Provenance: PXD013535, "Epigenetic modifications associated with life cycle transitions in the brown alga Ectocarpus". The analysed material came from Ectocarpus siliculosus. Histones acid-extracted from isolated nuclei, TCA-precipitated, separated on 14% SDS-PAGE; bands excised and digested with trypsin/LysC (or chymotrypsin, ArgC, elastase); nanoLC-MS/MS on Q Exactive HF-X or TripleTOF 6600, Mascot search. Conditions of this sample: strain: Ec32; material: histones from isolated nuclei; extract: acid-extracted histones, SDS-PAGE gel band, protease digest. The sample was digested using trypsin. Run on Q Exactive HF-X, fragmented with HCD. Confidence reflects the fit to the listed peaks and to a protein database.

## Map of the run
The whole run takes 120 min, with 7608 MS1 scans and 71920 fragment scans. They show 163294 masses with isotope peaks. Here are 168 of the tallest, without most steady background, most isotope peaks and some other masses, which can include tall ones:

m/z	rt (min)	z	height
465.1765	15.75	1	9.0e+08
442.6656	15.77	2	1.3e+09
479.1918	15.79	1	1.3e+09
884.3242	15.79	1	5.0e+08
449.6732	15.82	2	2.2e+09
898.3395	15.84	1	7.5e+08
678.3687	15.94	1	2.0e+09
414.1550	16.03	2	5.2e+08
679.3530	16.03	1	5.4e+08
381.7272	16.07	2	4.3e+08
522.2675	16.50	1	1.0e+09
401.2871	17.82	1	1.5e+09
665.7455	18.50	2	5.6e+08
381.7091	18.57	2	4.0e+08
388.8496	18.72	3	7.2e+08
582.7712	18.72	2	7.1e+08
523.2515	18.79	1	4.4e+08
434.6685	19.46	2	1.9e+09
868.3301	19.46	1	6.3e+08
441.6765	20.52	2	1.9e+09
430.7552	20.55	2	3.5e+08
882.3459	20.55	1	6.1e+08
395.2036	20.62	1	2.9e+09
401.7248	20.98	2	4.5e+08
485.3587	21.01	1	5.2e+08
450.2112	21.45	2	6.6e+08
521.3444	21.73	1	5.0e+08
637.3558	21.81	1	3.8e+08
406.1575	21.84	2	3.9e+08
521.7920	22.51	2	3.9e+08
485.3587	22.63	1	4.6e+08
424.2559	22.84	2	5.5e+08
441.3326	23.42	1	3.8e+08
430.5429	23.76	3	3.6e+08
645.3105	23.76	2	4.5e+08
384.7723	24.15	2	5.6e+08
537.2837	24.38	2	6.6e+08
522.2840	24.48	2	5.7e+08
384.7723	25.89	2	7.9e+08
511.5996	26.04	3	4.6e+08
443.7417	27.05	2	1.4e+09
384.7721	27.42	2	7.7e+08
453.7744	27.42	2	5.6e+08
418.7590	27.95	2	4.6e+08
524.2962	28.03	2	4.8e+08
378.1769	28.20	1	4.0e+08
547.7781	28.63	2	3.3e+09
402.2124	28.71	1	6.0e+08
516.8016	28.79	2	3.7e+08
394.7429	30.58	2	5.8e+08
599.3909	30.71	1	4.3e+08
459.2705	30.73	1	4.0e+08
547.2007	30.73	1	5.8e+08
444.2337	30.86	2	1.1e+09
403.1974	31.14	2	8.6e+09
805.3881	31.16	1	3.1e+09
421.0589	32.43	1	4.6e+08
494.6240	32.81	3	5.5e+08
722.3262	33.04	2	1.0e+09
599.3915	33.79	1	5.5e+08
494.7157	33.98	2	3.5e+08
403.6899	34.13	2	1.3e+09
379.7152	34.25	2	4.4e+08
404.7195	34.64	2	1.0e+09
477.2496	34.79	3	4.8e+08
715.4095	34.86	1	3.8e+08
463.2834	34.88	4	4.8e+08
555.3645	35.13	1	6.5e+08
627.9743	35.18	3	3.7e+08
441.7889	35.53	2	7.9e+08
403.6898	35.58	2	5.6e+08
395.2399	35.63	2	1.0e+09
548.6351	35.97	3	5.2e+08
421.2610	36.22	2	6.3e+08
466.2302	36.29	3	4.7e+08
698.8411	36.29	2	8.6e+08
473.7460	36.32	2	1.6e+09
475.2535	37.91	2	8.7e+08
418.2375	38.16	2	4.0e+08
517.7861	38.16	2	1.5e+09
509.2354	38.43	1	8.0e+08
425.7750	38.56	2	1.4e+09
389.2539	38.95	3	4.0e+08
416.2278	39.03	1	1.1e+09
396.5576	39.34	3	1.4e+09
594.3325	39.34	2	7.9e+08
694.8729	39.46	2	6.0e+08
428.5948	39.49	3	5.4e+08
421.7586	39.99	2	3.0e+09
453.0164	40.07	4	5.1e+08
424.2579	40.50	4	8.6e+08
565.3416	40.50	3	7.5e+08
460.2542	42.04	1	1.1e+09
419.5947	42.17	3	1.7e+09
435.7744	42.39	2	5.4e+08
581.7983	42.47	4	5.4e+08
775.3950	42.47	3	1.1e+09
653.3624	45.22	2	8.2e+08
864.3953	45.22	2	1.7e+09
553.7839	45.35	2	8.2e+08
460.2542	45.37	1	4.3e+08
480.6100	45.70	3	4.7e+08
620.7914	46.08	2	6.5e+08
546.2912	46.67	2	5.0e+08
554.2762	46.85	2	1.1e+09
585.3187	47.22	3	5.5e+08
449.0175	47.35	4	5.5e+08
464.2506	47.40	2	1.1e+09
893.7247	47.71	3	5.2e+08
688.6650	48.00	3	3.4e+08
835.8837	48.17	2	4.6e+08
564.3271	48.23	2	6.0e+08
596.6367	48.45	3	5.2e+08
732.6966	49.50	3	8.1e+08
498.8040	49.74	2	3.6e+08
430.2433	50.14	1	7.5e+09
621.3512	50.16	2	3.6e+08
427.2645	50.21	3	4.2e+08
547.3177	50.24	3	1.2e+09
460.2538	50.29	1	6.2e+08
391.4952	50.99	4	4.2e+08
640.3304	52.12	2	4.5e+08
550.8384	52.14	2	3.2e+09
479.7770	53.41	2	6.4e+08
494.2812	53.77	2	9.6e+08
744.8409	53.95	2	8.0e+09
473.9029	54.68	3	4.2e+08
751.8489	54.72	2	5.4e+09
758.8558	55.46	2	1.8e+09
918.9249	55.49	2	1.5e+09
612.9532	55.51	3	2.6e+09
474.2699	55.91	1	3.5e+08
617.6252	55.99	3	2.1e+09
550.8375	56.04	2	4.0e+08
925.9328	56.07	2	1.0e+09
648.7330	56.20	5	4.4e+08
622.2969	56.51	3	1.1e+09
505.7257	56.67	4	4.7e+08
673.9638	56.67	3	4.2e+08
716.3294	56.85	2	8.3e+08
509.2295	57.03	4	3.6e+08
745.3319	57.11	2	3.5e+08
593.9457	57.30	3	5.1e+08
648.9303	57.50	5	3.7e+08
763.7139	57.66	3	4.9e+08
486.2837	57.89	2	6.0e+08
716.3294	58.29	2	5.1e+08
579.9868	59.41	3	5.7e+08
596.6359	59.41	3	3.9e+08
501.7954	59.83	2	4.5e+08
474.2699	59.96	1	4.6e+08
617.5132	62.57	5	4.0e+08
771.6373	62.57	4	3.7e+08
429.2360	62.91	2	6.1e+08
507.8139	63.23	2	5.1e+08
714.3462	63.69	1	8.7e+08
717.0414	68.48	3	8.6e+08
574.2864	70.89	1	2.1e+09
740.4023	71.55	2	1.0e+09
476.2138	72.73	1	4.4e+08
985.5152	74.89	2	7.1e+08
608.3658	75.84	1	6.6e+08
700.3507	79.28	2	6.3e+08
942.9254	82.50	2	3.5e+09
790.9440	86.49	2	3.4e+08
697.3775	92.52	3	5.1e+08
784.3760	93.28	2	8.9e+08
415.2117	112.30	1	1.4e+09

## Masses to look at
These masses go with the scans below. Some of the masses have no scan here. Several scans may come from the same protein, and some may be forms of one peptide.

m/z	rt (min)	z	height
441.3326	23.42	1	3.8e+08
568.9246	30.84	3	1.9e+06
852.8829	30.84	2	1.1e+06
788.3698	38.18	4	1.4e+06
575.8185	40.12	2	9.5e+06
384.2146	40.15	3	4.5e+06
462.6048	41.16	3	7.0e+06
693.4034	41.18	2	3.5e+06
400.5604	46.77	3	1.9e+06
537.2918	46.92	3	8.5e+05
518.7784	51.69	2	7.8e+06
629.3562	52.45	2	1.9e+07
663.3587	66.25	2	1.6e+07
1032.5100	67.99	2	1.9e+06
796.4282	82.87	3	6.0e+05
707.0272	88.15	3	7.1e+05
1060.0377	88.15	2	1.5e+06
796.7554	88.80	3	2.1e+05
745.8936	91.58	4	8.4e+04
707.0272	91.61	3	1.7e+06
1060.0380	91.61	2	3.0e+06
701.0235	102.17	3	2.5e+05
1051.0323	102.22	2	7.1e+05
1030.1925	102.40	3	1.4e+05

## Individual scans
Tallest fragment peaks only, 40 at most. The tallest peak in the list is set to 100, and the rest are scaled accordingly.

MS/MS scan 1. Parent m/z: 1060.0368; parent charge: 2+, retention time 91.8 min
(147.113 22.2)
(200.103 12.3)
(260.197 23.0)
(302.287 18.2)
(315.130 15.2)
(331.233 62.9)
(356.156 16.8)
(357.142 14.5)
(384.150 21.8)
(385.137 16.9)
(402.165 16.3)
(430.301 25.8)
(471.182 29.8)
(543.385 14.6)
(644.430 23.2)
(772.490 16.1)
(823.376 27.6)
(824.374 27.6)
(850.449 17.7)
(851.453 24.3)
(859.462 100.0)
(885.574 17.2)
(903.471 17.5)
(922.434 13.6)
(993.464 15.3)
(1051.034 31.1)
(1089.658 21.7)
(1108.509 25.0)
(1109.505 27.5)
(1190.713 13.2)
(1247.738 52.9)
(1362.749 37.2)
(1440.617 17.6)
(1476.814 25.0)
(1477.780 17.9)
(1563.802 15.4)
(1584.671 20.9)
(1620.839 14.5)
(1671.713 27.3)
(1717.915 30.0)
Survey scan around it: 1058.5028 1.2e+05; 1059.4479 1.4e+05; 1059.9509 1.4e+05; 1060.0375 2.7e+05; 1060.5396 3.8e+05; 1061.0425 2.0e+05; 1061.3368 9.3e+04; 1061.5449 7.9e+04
Fragment assignments:
y(1): 147.113
y(2): 260.197
y(3): 331.233
y(4): 430.301
y(5): 543.385
y(6): 644.430
y(7): 772.490
y(8): 885.574
y(10): 1089.658
y(11): 1190.713
y(12): 1247.738
y(13): 1362.749
y(14): 1476.814
y(16): 1620.839
y(17): 1717.915
y(17)^2: 859.462
b(2): 200.103
b(3): 315.130
b(4): 402.165
y(17)-H2O^2: 850.449
b(4)-H2O: 384.150
b(4)-NH3: 385.137
parent-H2O^2: 1051.034
internal-PGSN: 356.156
internal-DSPG: 357.142
internal-PGSNN(+0.98): 471.182
Suggested sequence: QADSPGSNN(+0.98)GTGFLQTLVALK
Probability correct: 0.95

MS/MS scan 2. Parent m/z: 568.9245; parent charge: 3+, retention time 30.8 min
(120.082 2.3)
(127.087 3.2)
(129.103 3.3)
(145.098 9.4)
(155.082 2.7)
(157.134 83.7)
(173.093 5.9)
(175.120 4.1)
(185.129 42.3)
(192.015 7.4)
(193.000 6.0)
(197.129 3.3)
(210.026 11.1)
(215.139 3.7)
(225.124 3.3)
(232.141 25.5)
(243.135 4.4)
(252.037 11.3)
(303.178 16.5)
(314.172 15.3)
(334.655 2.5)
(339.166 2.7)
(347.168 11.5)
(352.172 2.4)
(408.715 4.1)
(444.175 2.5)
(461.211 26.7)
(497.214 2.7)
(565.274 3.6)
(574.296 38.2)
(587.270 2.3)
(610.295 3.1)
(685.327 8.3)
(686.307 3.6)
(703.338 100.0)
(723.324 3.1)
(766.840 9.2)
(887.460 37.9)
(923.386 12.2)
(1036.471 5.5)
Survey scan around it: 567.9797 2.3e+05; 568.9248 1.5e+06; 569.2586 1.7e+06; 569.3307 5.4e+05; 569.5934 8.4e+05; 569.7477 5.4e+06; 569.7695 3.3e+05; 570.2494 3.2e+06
Fragment assignments:
y(1): 175.120
y(2): 303.178
y(4): 565.274
y(8): 923.386
y(9): 1036.471
y(10)^2: 587.270
y(13)^2: 723.324
y(14)^2: 766.840
b(2): 173.093
y(12)-NH3^2: 686.307
b(2)-H2O: 155.082
a(2): 145.098
Imm-F: 120.082
Suggested sequence: ATSGNTHLGGEDFDQR
Probability correct: 0.90

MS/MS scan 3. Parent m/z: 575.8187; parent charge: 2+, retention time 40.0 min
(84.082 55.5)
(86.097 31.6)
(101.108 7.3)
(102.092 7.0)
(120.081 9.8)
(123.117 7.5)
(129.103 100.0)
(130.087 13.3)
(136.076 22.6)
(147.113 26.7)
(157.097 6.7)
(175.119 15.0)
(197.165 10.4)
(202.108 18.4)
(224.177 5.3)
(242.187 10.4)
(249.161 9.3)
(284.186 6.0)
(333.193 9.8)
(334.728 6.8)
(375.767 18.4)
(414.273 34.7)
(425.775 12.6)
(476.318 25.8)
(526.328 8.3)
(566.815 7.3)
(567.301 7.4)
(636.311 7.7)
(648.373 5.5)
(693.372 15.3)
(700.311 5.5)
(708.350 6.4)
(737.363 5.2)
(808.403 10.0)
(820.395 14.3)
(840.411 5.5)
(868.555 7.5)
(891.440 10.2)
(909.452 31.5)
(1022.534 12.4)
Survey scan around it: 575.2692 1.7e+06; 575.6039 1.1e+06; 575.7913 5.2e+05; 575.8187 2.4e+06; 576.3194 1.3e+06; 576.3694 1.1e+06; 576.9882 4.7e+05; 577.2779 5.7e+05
Fragment assignments:
y(1): 147.113
y(4): 414.273
y(6): 648.373
y(7): 808.403
y(8): 909.452
y(9): 1022.534
b(2): 242.187
b(6): 737.363
b(8): 891.440
y(1)-H2O: 129.103
y(1)-NH3: 130.087
b(2)-H2O: 224.177
a(1): 101.108
parent-H2O^2: 566.815
parent-NH3^2: 567.301
Imm-K-NH3: 84.082
Imm-L/I: 86.097
Imm-F: 120.081
Suggested sequence: KLTC(+57.02)SFPGIK
Probability correct: 0.99

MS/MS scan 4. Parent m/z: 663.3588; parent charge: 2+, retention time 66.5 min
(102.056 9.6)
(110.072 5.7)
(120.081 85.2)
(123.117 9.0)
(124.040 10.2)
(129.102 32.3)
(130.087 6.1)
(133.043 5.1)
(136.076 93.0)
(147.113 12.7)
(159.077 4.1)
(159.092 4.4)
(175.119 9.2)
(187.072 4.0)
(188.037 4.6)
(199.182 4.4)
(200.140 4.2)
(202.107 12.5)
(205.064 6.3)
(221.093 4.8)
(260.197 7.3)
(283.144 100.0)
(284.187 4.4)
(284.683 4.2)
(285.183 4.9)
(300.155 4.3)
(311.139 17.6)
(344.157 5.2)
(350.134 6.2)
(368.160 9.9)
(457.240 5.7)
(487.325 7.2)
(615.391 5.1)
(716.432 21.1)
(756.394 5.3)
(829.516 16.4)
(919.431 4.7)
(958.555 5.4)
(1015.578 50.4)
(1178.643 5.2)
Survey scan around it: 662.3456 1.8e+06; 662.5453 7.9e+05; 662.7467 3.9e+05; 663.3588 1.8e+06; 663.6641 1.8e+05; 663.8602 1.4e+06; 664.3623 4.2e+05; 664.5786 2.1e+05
Fragment assignments:
y(1): 147.113
y(2): 260.197
y(4): 487.325
y(6): 716.432
y(7): 829.516
y(8): 958.555
y(9): 1015.578
y(10): 1178.643
b(2): 311.139
b(3): 368.160
y(1)-H2O: 129.102
y(1)-NH3: 130.087
a(2): 283.144
internal-GE-CO: 159.077
internal-GE: 187.072
internal-YG: 221.093
internal-GEL: 300.155
internal-TQN: 344.157
internal-YGE: 350.134
internal-LTQN: 457.240
Imm-E: 102.056
Imm-F: 120.081
Imm-Y: 136.076
Suggested sequence: FYGELTQNILK
Probability correct: 0.99

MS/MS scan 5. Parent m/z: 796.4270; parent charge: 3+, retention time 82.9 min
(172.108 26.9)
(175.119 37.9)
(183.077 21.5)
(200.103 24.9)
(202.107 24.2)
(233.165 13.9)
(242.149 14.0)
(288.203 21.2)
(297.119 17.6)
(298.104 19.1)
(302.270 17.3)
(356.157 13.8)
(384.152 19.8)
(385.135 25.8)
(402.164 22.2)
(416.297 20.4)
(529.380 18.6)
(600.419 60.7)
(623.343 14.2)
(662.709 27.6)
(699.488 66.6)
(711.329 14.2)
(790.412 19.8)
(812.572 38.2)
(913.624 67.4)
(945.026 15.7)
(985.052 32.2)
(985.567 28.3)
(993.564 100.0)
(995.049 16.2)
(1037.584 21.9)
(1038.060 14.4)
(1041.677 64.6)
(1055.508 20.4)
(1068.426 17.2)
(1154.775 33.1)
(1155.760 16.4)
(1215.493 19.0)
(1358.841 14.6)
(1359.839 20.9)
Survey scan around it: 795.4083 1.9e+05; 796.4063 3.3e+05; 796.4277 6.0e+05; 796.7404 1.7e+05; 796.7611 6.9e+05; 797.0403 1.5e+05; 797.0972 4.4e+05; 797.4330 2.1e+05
Relative to scan 1, the neutral mass is about 268.20 Da heavier. Shared peaks include scan 1's b(2) and b(4). Shifted by that mass, divided by the ion's charge: that scan's y(17)^2 to 993.564 (y(19)^2 here).
Fragment assignments:
y(1): 175.119
y(2): 288.203
y(3): 416.297
y(4): 529.380
y(5): 600.419
y(6): 699.488
y(7): 812.572
y(8): 913.624
y(9): 1041.677
y(10): 1154.775
y(12): 1358.841
y(18)^2: 945.026
y(19)^2: 993.564
b(2): 200.103
b(4): 402.164
y(19)-NH3^2: 985.052
b(2)-NH3: 183.077
b(3)-H2O: 297.119
b(3)-NH3: 298.104
b(4)-H2O: 384.152
b(4)-NH3: 385.135
b(12)-H2O: 1068.426
b(13)-H2O: 1215.493
a(2): 172.108
parent-H2O^3: 790.412
internal-LQ: 242.149
internal-PGSN: 356.157
y(12) isotope: 1359.839
Suggested sequence: QADSPGSNNGTGFLQTLVALKLR
Probability correct: 0.99

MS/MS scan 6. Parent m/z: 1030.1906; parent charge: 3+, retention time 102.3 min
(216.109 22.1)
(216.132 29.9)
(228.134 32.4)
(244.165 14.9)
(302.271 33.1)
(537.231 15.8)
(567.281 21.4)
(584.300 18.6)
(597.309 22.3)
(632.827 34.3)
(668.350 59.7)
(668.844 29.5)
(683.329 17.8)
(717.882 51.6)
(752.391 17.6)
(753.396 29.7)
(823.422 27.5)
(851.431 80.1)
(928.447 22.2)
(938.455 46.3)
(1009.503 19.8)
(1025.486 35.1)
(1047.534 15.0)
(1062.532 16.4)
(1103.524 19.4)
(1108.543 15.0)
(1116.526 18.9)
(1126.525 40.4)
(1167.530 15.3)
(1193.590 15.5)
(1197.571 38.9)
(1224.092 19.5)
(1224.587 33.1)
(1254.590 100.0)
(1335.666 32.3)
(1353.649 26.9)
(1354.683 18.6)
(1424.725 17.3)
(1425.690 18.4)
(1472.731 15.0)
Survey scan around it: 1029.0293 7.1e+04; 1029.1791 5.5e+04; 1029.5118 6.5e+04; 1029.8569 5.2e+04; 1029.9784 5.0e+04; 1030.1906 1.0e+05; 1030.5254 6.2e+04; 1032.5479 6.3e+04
Fragment assignments:
y(7): 683.329
y(9): 851.431
y(11): 1025.486
y(12): 1126.525
y(13): 1197.571
y(14): 1254.590
y(15): 1353.649
y(16): 1424.725
b(2): 228.134
b(6): 584.300
b(10): 938.455
b(11): 1009.503
b(15): 1335.666
y(2)-H2O: 216.132
y(12)-H2O: 1108.543
b(6)-NH3: 567.281
Suggested sequence: LNLGDAPEAGALAAAVASAAVGATSSPASASGFSK selected as M+1
Probability correct: 0.90

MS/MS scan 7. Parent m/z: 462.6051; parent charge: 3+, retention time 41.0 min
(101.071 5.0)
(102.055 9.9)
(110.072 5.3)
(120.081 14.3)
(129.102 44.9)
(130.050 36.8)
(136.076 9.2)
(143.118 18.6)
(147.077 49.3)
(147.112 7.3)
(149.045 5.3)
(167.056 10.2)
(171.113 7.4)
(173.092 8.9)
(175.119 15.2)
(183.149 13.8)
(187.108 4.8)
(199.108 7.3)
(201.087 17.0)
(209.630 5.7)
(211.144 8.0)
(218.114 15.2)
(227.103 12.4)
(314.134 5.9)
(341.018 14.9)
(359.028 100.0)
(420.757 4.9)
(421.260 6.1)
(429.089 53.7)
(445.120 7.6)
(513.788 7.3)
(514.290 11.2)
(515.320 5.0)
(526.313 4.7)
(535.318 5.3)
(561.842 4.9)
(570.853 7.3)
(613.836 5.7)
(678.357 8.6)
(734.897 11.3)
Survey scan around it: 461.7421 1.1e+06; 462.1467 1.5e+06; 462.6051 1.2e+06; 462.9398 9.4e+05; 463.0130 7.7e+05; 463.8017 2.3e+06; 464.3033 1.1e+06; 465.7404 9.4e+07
Fragment assignments:
y(1): 147.077
y(2): 218.114
b(5): 515.320
b(10)^2: 535.318
y(1)-NH3: 130.050
y(2)-NH3: 201.087
b(10)-H2O^2: 526.313
internal-PES: 314.134
Imm-Q: 101.071
Imm-E: 102.055
Suggested sequence: KTVSVKLPESVAQ
Probability correct: 0.90

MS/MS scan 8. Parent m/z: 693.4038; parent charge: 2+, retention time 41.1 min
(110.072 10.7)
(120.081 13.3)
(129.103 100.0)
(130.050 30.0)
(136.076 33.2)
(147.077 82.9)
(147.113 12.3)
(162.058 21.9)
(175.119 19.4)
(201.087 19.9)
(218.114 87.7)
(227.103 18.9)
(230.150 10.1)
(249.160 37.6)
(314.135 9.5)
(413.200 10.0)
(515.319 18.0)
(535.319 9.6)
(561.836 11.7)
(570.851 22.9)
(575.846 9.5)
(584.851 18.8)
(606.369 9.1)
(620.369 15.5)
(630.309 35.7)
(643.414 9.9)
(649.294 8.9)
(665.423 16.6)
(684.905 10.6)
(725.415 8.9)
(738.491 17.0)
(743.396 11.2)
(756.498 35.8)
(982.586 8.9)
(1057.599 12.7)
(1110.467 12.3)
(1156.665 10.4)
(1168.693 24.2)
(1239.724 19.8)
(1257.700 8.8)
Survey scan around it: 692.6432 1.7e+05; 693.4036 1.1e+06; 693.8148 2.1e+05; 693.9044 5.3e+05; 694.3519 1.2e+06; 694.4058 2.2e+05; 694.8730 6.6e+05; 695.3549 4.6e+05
The same neutral mass as scan 7, at another charge and at about the same time. Shared peaks include that scan's b(5), b(10)^2, y(1) and y(2).
Fragment assignments:
y(1): 147.077
y(2): 218.114
y(6): 630.309
y(7): 743.396
y(10): 1057.599
y(11): 1156.665
y(12): 1257.700
b(2): 230.150
b(5): 515.319
b(6): 643.414
b(7): 756.498
b(9): 982.586
b(10)^2: 535.319
b(11): 1168.693
b(11)^2: 584.851
b(12): 1239.724
b(12)^2: 620.369
y(1)-NH3: 130.050
y(2)-NH3: 201.087
b(7)-H2O: 738.491
b(11)-H2O^2: 575.846
internal-PE: 227.103
internal-PES: 314.135
internal-PESV: 413.200
Suggested sequence: KTVSVKLPESVAQ
Probability correct: 0.99

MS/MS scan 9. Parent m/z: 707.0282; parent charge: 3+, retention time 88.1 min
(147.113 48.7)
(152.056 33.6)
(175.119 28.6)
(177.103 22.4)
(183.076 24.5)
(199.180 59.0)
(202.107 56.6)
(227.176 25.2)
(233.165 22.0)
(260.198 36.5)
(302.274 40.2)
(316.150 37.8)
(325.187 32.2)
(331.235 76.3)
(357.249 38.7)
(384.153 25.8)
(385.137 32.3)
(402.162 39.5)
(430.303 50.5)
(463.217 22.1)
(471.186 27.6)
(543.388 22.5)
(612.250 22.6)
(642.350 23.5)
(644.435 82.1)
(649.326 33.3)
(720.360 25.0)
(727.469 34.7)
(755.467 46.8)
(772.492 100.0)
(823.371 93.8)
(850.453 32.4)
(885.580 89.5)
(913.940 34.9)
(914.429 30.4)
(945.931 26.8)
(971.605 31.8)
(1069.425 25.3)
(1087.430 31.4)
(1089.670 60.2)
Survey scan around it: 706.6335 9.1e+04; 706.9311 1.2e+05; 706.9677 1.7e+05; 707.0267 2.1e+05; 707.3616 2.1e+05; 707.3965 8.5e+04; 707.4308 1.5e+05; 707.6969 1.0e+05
The same neutral mass as scan 1, in a different charge state, but 4 min earlier. The peaks in common include that scan's y(2), y(3), y(4), y(5), y(6), y(7), y(8) and y(10).
Fragment assignments:
y(1): 147.113
y(2): 260.198
y(3): 331.235
y(4): 430.303
y(5): 543.388
y(6): 644.435
y(7): 772.492
y(8): 885.580
y(10): 1089.670
b(4): 402.162
b(12): 1087.430
y(7)-NH3: 755.467
y(17)-H2O^2: 850.453
b(2)-NH3: 183.076
b(4)-H2O: 384.153
b(4)-NH3: 385.137
b(12)-H2O: 1069.425
internal-PGSNN(+0.98): 471.186
Suggested sequence: QADSPGSNN(+0.98)GTGFLQTLVALK
Probability correct: 0.80
Not ruled out: QADSPGSN(+0.98)NGTGFLQTLVALK (prob. 0.15)
The site of the modification is ambiguous.

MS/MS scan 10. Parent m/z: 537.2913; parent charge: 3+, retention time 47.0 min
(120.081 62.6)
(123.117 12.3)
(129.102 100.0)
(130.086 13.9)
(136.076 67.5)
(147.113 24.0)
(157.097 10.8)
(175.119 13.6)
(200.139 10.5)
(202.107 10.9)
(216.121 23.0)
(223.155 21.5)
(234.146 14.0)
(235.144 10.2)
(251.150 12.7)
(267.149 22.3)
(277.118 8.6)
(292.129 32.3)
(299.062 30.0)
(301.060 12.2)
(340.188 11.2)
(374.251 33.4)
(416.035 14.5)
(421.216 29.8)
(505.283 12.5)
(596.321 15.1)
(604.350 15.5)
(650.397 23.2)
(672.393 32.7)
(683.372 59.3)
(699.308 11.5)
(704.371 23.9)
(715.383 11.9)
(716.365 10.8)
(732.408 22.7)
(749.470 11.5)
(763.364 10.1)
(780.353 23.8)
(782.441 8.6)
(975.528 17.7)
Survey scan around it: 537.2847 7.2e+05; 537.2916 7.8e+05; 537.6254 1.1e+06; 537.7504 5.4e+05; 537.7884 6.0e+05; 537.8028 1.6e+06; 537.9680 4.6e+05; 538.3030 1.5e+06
Fragment assignments:
y(1): 147.113
y(5): 650.397
b(2): 200.139
y(1)-H2O: 129.102
y(1)-NH3: 130.086
Imm-F: 120.081
Suggested sequence: AKFEELNQDLFKK
Probability correct: 0.65
Not ruled out: none of these (prob. 0.35)

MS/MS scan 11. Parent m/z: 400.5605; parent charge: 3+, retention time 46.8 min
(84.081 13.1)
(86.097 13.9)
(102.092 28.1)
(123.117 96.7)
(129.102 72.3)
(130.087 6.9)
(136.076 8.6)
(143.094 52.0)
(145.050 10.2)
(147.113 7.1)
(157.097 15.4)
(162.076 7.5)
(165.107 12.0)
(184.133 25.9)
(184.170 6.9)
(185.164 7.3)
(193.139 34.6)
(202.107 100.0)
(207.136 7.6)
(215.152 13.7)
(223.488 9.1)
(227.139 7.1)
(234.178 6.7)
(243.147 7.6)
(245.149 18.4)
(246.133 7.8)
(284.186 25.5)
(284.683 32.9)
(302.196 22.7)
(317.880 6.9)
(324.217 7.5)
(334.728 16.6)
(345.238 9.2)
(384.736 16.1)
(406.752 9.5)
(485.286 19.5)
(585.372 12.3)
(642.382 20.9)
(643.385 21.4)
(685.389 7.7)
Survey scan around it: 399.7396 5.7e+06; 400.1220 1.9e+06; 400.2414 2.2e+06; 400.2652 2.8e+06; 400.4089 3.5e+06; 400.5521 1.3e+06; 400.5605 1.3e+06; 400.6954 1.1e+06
Fragment assignments: -
Suggested sequence: unassigned

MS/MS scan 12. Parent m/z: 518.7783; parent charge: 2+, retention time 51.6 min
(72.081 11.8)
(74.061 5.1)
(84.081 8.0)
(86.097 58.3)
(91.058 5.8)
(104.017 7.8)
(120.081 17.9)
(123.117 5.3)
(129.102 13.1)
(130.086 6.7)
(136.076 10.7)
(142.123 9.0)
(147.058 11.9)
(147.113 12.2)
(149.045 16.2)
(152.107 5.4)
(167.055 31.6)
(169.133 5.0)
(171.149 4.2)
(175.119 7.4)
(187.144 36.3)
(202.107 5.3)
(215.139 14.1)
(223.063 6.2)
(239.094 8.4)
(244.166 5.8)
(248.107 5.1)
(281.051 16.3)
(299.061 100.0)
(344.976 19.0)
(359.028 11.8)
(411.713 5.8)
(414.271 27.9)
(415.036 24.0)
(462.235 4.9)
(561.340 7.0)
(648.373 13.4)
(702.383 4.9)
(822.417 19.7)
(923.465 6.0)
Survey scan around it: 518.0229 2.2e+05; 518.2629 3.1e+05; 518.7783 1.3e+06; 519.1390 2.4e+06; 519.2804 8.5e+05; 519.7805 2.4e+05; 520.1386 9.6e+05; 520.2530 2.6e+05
Relative to scan 3, this peptide measures about 114.08 Da lighter. Recurring here: that scan's y(1), y(4) and y(6).
Fragment assignments:
y(1): 147.113
y(4): 414.271
y(5): 561.340
y(6): 648.373
y(7): 822.417
y(7)^2: 411.713
y(8): 923.465
y(8)^2: 462.235
b(2): 215.139
y(1)-H2O: 129.102
y(1)-NH3: 130.086
a(2): 187.144
Imm-T: 74.061
Imm-K-NH3: 84.081
Imm-L/I: 86.097
Imm-F: 120.081
Suggested sequence: LTC(+71.04)SFPGIK
Probability correct: 0.90

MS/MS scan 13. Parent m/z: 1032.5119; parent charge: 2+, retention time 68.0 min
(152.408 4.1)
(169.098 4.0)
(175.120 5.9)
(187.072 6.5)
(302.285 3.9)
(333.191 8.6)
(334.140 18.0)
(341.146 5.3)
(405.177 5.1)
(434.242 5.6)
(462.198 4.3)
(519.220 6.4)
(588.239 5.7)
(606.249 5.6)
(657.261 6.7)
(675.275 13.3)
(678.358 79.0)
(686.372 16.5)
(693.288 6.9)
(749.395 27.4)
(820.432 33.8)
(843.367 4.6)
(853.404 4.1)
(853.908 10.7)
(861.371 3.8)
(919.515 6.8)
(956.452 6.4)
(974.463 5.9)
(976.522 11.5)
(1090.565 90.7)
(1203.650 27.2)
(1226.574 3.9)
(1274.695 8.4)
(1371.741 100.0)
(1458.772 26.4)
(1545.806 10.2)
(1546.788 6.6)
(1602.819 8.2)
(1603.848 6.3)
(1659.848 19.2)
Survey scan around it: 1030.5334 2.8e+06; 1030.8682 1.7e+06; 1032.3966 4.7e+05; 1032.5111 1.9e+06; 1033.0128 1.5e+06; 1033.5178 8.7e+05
Fragment assignments:
y(1): 175.120
y(3): 333.191
y(6): 678.358
y(7): 749.395
y(8): 820.432
y(10): 976.522
y(12): 1090.565
y(13): 1203.650
y(14): 1274.695
y(15): 1371.741
y(15)^2: 686.372
y(16): 1458.772
y(17): 1545.806
y(18): 1602.819
y(19): 1659.848
b(2): 187.072
b(3): 334.140
b(4): 405.177
b(5): 462.198
b(6): 519.220
b(7): 606.249
b(8): 693.288
b(10): 861.371
b(11): 974.463
b(7)-H2O: 588.239
b(8)-H2O: 675.275
b(10)-H2O: 843.367
b(11)-H2O: 956.452
b(15)-H2O: 1226.574
internal-PA: 169.098
Suggested sequence: GEFAGGSSPALGGGVAAPFTGTR
Probability correct: 0.99

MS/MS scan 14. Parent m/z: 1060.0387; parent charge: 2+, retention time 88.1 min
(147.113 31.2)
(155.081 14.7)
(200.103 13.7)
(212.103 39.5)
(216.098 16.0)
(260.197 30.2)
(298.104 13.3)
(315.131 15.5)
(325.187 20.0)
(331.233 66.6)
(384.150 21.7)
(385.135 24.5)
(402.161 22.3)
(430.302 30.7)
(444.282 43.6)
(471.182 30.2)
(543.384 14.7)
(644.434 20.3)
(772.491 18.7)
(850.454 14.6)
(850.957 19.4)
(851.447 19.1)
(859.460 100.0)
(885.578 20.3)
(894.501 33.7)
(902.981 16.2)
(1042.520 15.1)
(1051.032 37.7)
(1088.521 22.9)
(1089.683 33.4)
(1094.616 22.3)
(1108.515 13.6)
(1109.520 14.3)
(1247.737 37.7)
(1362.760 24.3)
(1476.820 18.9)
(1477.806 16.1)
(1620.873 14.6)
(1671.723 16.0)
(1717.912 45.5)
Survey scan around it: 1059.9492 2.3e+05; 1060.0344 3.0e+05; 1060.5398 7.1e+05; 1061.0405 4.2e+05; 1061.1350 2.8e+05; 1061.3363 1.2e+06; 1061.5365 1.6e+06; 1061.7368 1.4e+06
The same precursor as scan 1, but 4 min earlier. Recurring here: scan 1's y(7), y(8), y(12), y(13), y(14), y(16), y(17) and y(17)^2.
Fragment assignments:
y(1): 147.113
y(2): 260.197
y(3): 331.233
y(4): 430.302
y(5): 543.384
y(6): 644.434
y(7): 772.491
y(8): 885.578
y(12): 1247.737
y(13): 1362.760
y(14): 1476.820
y(16): 1620.873
y(17): 1717.912
y(17)^2: 859.460
y(18)^2: 902.981
b(2): 200.103
b(3): 315.131
b(4): 402.161
y(17)-H2O^2: 850.454
y(17)-NH3^2: 850.957
b(3)-NH3: 298.104
b(4)-H2O: 384.150
b(4)-NH3: 385.135
parent-H2O^2: 1051.032
internal-PG: 155.081
internal-GTG: 216.098
internal-PGSNN(+0.98): 471.182
Suggested sequence: QADSPGSNN(+0.98)GTGFLQTLVALK
Probability correct: 0.99

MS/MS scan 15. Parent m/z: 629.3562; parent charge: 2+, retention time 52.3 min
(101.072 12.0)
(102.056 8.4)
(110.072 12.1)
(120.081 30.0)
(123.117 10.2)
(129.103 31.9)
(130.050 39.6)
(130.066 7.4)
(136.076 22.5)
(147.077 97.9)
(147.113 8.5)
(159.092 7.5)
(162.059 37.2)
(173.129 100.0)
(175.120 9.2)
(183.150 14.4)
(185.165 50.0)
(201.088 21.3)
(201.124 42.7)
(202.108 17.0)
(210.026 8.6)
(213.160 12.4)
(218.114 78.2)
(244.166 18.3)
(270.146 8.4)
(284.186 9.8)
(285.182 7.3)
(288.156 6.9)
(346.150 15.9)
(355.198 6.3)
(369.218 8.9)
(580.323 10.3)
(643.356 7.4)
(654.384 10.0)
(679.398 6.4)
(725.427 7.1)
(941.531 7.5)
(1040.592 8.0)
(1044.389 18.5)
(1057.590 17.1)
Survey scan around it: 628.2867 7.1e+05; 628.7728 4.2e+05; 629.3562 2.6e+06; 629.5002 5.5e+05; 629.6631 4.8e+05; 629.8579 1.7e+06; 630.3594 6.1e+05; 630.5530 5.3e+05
Against scan 8, the neutral mass is about 128.10 Da lighter. Recurring here: that scan's y(1), y(2) and y(10). Moved by the same mass: that scan's b(11) to 1040.592 (b(10) here).
Fragment assignments:
y(1): 147.077
y(2): 218.114
y(10): 1057.590
b(2): 201.124
b(3): 288.156
b(9): 941.531
b(10): 1040.592
y(1)-NH3: 130.050
y(2)-NH3: 201.088
b(3)-H2O: 270.146
b(4)-H2O: 369.218
a(2): 173.129
Imm-Q: 101.072
Imm-E: 102.056
Suggested sequence: TVSVKLPESVAQ
Probability correct: 0.90

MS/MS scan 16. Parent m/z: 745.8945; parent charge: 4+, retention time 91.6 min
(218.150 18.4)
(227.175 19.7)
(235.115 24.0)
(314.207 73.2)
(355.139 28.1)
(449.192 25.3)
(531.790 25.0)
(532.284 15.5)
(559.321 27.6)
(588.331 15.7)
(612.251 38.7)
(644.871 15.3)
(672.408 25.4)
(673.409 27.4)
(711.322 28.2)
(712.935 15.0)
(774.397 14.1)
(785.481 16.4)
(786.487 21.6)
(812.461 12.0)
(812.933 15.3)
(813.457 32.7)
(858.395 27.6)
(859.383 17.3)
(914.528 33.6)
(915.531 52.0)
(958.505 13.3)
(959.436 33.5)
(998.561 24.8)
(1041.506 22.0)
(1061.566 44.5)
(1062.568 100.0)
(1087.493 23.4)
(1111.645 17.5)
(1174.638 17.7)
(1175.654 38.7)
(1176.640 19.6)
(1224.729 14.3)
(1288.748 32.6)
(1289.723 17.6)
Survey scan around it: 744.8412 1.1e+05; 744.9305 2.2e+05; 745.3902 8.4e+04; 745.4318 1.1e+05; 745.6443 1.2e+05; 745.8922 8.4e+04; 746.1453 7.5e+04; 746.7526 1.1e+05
Fragment assignments:
y(14)^2: 812.933
b(9): 1041.506
Suggested sequence: GFGFIKFEDITVLDEILSQEHKIDGK selected as M+2
Probability correct: 0.45
Not ruled out: none of these (prob. 0.55)

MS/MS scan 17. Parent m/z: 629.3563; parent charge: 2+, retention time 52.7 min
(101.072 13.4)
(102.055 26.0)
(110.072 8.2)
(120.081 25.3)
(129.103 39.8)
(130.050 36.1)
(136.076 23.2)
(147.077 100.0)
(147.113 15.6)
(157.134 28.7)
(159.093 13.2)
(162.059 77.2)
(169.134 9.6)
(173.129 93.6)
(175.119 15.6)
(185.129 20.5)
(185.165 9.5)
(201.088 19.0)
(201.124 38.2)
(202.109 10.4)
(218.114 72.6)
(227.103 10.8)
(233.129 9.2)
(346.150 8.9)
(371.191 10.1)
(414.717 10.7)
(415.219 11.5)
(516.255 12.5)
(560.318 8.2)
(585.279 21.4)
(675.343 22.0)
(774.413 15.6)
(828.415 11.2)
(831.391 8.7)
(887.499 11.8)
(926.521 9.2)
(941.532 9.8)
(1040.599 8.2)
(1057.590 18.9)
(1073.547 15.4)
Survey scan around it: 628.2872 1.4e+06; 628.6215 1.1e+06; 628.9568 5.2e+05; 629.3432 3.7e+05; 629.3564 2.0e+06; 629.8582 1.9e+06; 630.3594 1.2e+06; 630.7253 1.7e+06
The same precursor as scan 15 and at about the same time. Shared peaks include that scan's b(2), b(9), b(10), y(1), y(2) and y(10).
Fragment assignments:
y(1): 147.077
y(2): 218.114
y(10): 1057.590
b(2): 201.124
b(9): 941.532
b(10): 1040.599
y(1)-NH3: 130.050
y(2)-NH3: 201.088
a(2): 173.129
internal-PE: 227.103
Imm-Q: 101.072
Imm-E: 102.055
Suggested sequence: TVSVKLPESVAQ
Probability correct: 0.90

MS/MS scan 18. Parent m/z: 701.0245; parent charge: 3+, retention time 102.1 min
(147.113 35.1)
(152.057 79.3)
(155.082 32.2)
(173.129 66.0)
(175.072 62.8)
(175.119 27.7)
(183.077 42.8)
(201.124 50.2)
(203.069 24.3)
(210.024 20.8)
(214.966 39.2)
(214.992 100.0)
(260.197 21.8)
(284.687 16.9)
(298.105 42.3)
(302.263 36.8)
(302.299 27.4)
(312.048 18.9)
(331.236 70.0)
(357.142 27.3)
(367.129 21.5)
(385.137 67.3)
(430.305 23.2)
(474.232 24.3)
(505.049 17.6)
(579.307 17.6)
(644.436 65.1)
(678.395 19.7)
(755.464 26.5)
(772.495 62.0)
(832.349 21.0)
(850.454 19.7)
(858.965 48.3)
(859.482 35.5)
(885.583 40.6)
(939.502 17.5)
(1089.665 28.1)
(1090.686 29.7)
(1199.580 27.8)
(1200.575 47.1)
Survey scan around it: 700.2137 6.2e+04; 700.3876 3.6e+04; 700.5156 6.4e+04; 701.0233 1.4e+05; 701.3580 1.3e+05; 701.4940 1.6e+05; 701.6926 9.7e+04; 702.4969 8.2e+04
Against scan 1, the neutral mass is about 18.01 Da lighter. Recurring here: that scan's y(1), y(2), y(3), y(4), y(6), y(7), y(8) and y(10).
Fragment assignments:
y(1): 147.113
y(2): 260.197
y(3): 331.236
y(4): 430.305
y(6): 644.436
y(7): 772.495
y(8): 885.583
y(10): 1089.665
y(17)^2: 858.965
b(2): 183.077
b(3): 298.105
b(4): 385.137
y(7)-NH3: 755.464
y(17)-NH3^2: 850.454
b(4)-H2O: 367.129
a(2): 155.082
a(4): 357.142
internal-DS-CO: 175.072
internal-DS: 203.069
Suggested sequence: (-17.03)-QADSPGSNNGTGFLQTLVALK
Probability correct: 0.99

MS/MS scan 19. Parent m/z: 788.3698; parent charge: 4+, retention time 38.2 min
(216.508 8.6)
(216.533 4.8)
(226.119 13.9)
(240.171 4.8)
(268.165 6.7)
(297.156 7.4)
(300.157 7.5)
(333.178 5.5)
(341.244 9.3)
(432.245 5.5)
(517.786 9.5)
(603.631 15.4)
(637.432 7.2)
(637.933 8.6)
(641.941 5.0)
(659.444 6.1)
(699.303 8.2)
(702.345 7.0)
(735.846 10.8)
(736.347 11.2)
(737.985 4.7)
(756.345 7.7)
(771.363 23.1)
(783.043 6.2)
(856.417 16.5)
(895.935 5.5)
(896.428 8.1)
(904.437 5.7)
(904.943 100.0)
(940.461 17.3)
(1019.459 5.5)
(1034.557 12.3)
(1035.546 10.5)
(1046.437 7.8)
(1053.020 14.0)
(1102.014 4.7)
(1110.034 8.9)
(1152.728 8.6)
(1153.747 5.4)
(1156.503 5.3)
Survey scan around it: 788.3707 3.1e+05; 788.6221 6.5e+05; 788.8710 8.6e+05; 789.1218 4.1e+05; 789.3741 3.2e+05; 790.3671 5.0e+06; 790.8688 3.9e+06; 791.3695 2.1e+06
Fragment assignments:
y(3): 333.178
y(4): 432.245
y(8): 904.437
y(9): 1019.459
y(14)^2: 735.846
y(15)^2: 771.363
y(17)^2: 856.417
y(18)^2: 904.943
y(18)^3: 603.631
y(19)^2: 940.461
y(21)^2: 1053.020
y(21)^3: 702.345
y(23)^2: 1110.034
y(24)^3: 783.043
b(3): 300.157
b(11): 1046.437
y(18)-H2O^2: 895.935
y(18)-NH3^2: 896.428
internal-PQ: 226.119
internal-PGI: 268.165
internal-PQA: 297.156
y(14)^2 isotope: 736.347
Suggested sequence: AVEESSSNQGGPQAPGIAGSVAHDKDNDVEGK
Probability correct: 0.90

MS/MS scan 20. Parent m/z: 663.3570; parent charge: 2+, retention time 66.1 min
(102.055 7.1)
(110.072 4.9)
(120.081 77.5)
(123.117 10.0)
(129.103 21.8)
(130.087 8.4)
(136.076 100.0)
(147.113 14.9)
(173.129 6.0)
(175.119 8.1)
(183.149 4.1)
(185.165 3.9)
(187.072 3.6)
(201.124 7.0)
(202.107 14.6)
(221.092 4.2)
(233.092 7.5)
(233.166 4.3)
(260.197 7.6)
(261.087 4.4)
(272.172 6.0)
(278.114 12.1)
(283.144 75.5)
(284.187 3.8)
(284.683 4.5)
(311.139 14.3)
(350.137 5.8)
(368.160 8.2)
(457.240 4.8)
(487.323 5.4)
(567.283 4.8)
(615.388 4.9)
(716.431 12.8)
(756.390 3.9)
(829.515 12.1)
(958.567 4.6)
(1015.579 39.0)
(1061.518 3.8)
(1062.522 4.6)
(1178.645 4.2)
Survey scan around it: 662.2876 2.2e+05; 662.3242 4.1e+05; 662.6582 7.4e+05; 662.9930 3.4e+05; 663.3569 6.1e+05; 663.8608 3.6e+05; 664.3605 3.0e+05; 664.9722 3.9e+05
The same precursor as scan 4 and at about the same time. The peaks in common include that scan's y(1), y(2), y(4), y(6), y(7), y(8), y(9) and y(10).
Fragment assignments:
y(1): 147.113
y(2): 260.197
y(4): 487.323
y(5): 615.388
y(6): 716.431
y(7): 829.515
y(8): 958.567
y(9): 1015.579
y(10): 1178.645
b(2): 311.139
b(3): 368.160
y(1)-H2O: 129.103
y(1)-NH3: 130.087
a(2): 283.144
internal-GE: 187.072
internal-YG: 221.092
internal-YGE: 350.137
internal-LTQN: 457.240
Imm-E: 102.055
Imm-F: 120.081
Imm-Y: 136.076
Suggested sequence: FYGELTQNILK
Probability correct: 0.99

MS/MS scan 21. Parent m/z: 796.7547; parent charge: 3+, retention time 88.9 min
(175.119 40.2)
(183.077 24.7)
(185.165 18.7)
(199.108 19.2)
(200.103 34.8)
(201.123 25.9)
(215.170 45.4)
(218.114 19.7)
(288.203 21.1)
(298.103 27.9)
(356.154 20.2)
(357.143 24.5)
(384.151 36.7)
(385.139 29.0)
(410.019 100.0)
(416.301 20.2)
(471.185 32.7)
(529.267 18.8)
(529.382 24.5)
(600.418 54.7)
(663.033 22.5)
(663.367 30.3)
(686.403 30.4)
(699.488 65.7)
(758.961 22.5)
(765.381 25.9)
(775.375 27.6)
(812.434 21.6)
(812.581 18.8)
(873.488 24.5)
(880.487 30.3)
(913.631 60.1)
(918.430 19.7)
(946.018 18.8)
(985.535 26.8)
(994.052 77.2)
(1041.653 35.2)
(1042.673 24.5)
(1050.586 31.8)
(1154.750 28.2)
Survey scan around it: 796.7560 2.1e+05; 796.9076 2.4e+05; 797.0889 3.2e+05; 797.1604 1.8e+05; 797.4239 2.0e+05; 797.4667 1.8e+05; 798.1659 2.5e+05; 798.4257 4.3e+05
Compared with scan 5, the neutral mass is about 0.98 Da heavier. The peaks in common include that scan's y(1), y(2), y(3), y(4), y(5), y(6), y(7) and y(10). Moved by the same mass, divided by the ion's charge: that scan's y(19)^2 to 994.052.
Fragment assignments:
y(1): 175.119
y(2): 288.203
y(3): 416.301
y(4): 529.382
y(5): 600.418
y(6): 699.488
y(7): 812.581
y(10): 1154.750
y(14)^2: 758.961
y(19)^2: 994.052
b(2): 200.103
y(19)-NH3^2: 985.535
b(2)-NH3: 183.077
b(3)-NH3: 298.103
b(4)-H2O: 384.151
b(4)-NH3: 385.139
internal-PGSN: 356.154
internal-DSPG: 357.143
internal-PGSNN(+0.98): 471.185
Suggested sequence: QADSPGSNN(+0.98)GTGFLQTLVALKLR
Probability correct: 0.85
Not ruled out: QADSPGSN(+0.98)NGTGFLQTLVALKLR (prob. 0.15)
The site of the modification is ambiguous.

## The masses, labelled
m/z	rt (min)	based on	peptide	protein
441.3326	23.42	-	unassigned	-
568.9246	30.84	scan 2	ATSGNTHLGGEDFDQR	Hsp
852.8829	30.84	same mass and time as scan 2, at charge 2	ATSGNTHLGGEDFDQR	Hsp
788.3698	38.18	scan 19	AVEESSSNQGGPQAPGIAGSVAHDKDNDVEGK	RRM domain-containing protein (D7FW71)
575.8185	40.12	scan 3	KLTC(+57.02)SFPGIK	PRK
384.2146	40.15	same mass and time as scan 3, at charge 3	KLTC(+57.02)SFPGIK	PRK
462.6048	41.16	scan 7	KTVSVKLPESVAQ	PRK
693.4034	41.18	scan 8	KTVSVKLPESVAQ	PRK
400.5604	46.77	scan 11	unassigned	-
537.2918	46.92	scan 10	AKFEELNQDLFKK (uncertain)	Hsp, if the peptide is right
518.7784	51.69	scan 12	LTC(+71.04)SFPGIK	PRK
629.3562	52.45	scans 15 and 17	TVSVKLPESVAQ	PRK
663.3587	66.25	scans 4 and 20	FYGELTQNILK	PRK
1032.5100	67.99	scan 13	GEFAGGSSPALGGGVAAPFTGTR	RRM domain-containing protein (D7FW71)
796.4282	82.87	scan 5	QADSPGSNNGTGFLQTLVALKLR	PRK
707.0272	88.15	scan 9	QADSPGSNN(+0.98)GTGFLQTLVALK (site uncertain)	PRK
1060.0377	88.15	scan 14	QADSPGSNN(+0.98)GTGFLQTLVALK	PRK
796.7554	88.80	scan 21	QADSPGSNN(+0.98)GTGFLQTLVALKLR (site uncertain)	PRK
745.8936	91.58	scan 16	GFGFIKFEDITVLDEILSQEHKIDGK selected as M+2 (only a guess)	RRM domain-containing protein (D7FW71), if the peptide is right
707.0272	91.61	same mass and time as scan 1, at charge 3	QADSPGSNN(+0.98)GTGFLQTLVALK	PRK
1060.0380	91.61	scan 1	QADSPGSNN(+0.98)GTGFLQTLVALK	PRK
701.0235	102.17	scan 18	(-17.03)-QADSPGSNNGTGFLQTLVALK	PRK
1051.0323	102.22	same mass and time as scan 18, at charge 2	(-17.03)-QADSPGSNNGTGFLQTLVALK	PRK
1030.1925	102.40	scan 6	LNLGDAPEAGALAAAVASAAVGATSSPASASGFSK selected as M+1	RRM domain-containing protein (D7FW71)

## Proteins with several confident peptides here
- Scans 1, 3, 4, 5, 7, 8, 9, 12, 14, 15, 17, 18, 20 and 21: 7 peptides of Phosphoribulokinase (PRK, D8LBI0). These scans cover residues 330-339, 381-414 and 423-435 of its 435 residues.
- Scans 6, 13 and 19: 3 peptides of RRM domain-containing protein (Esi_0003_0286, D7FW71). These scans cover residues 83-149 and 329-351 of its 502 residues. Scan 16 may belong here too.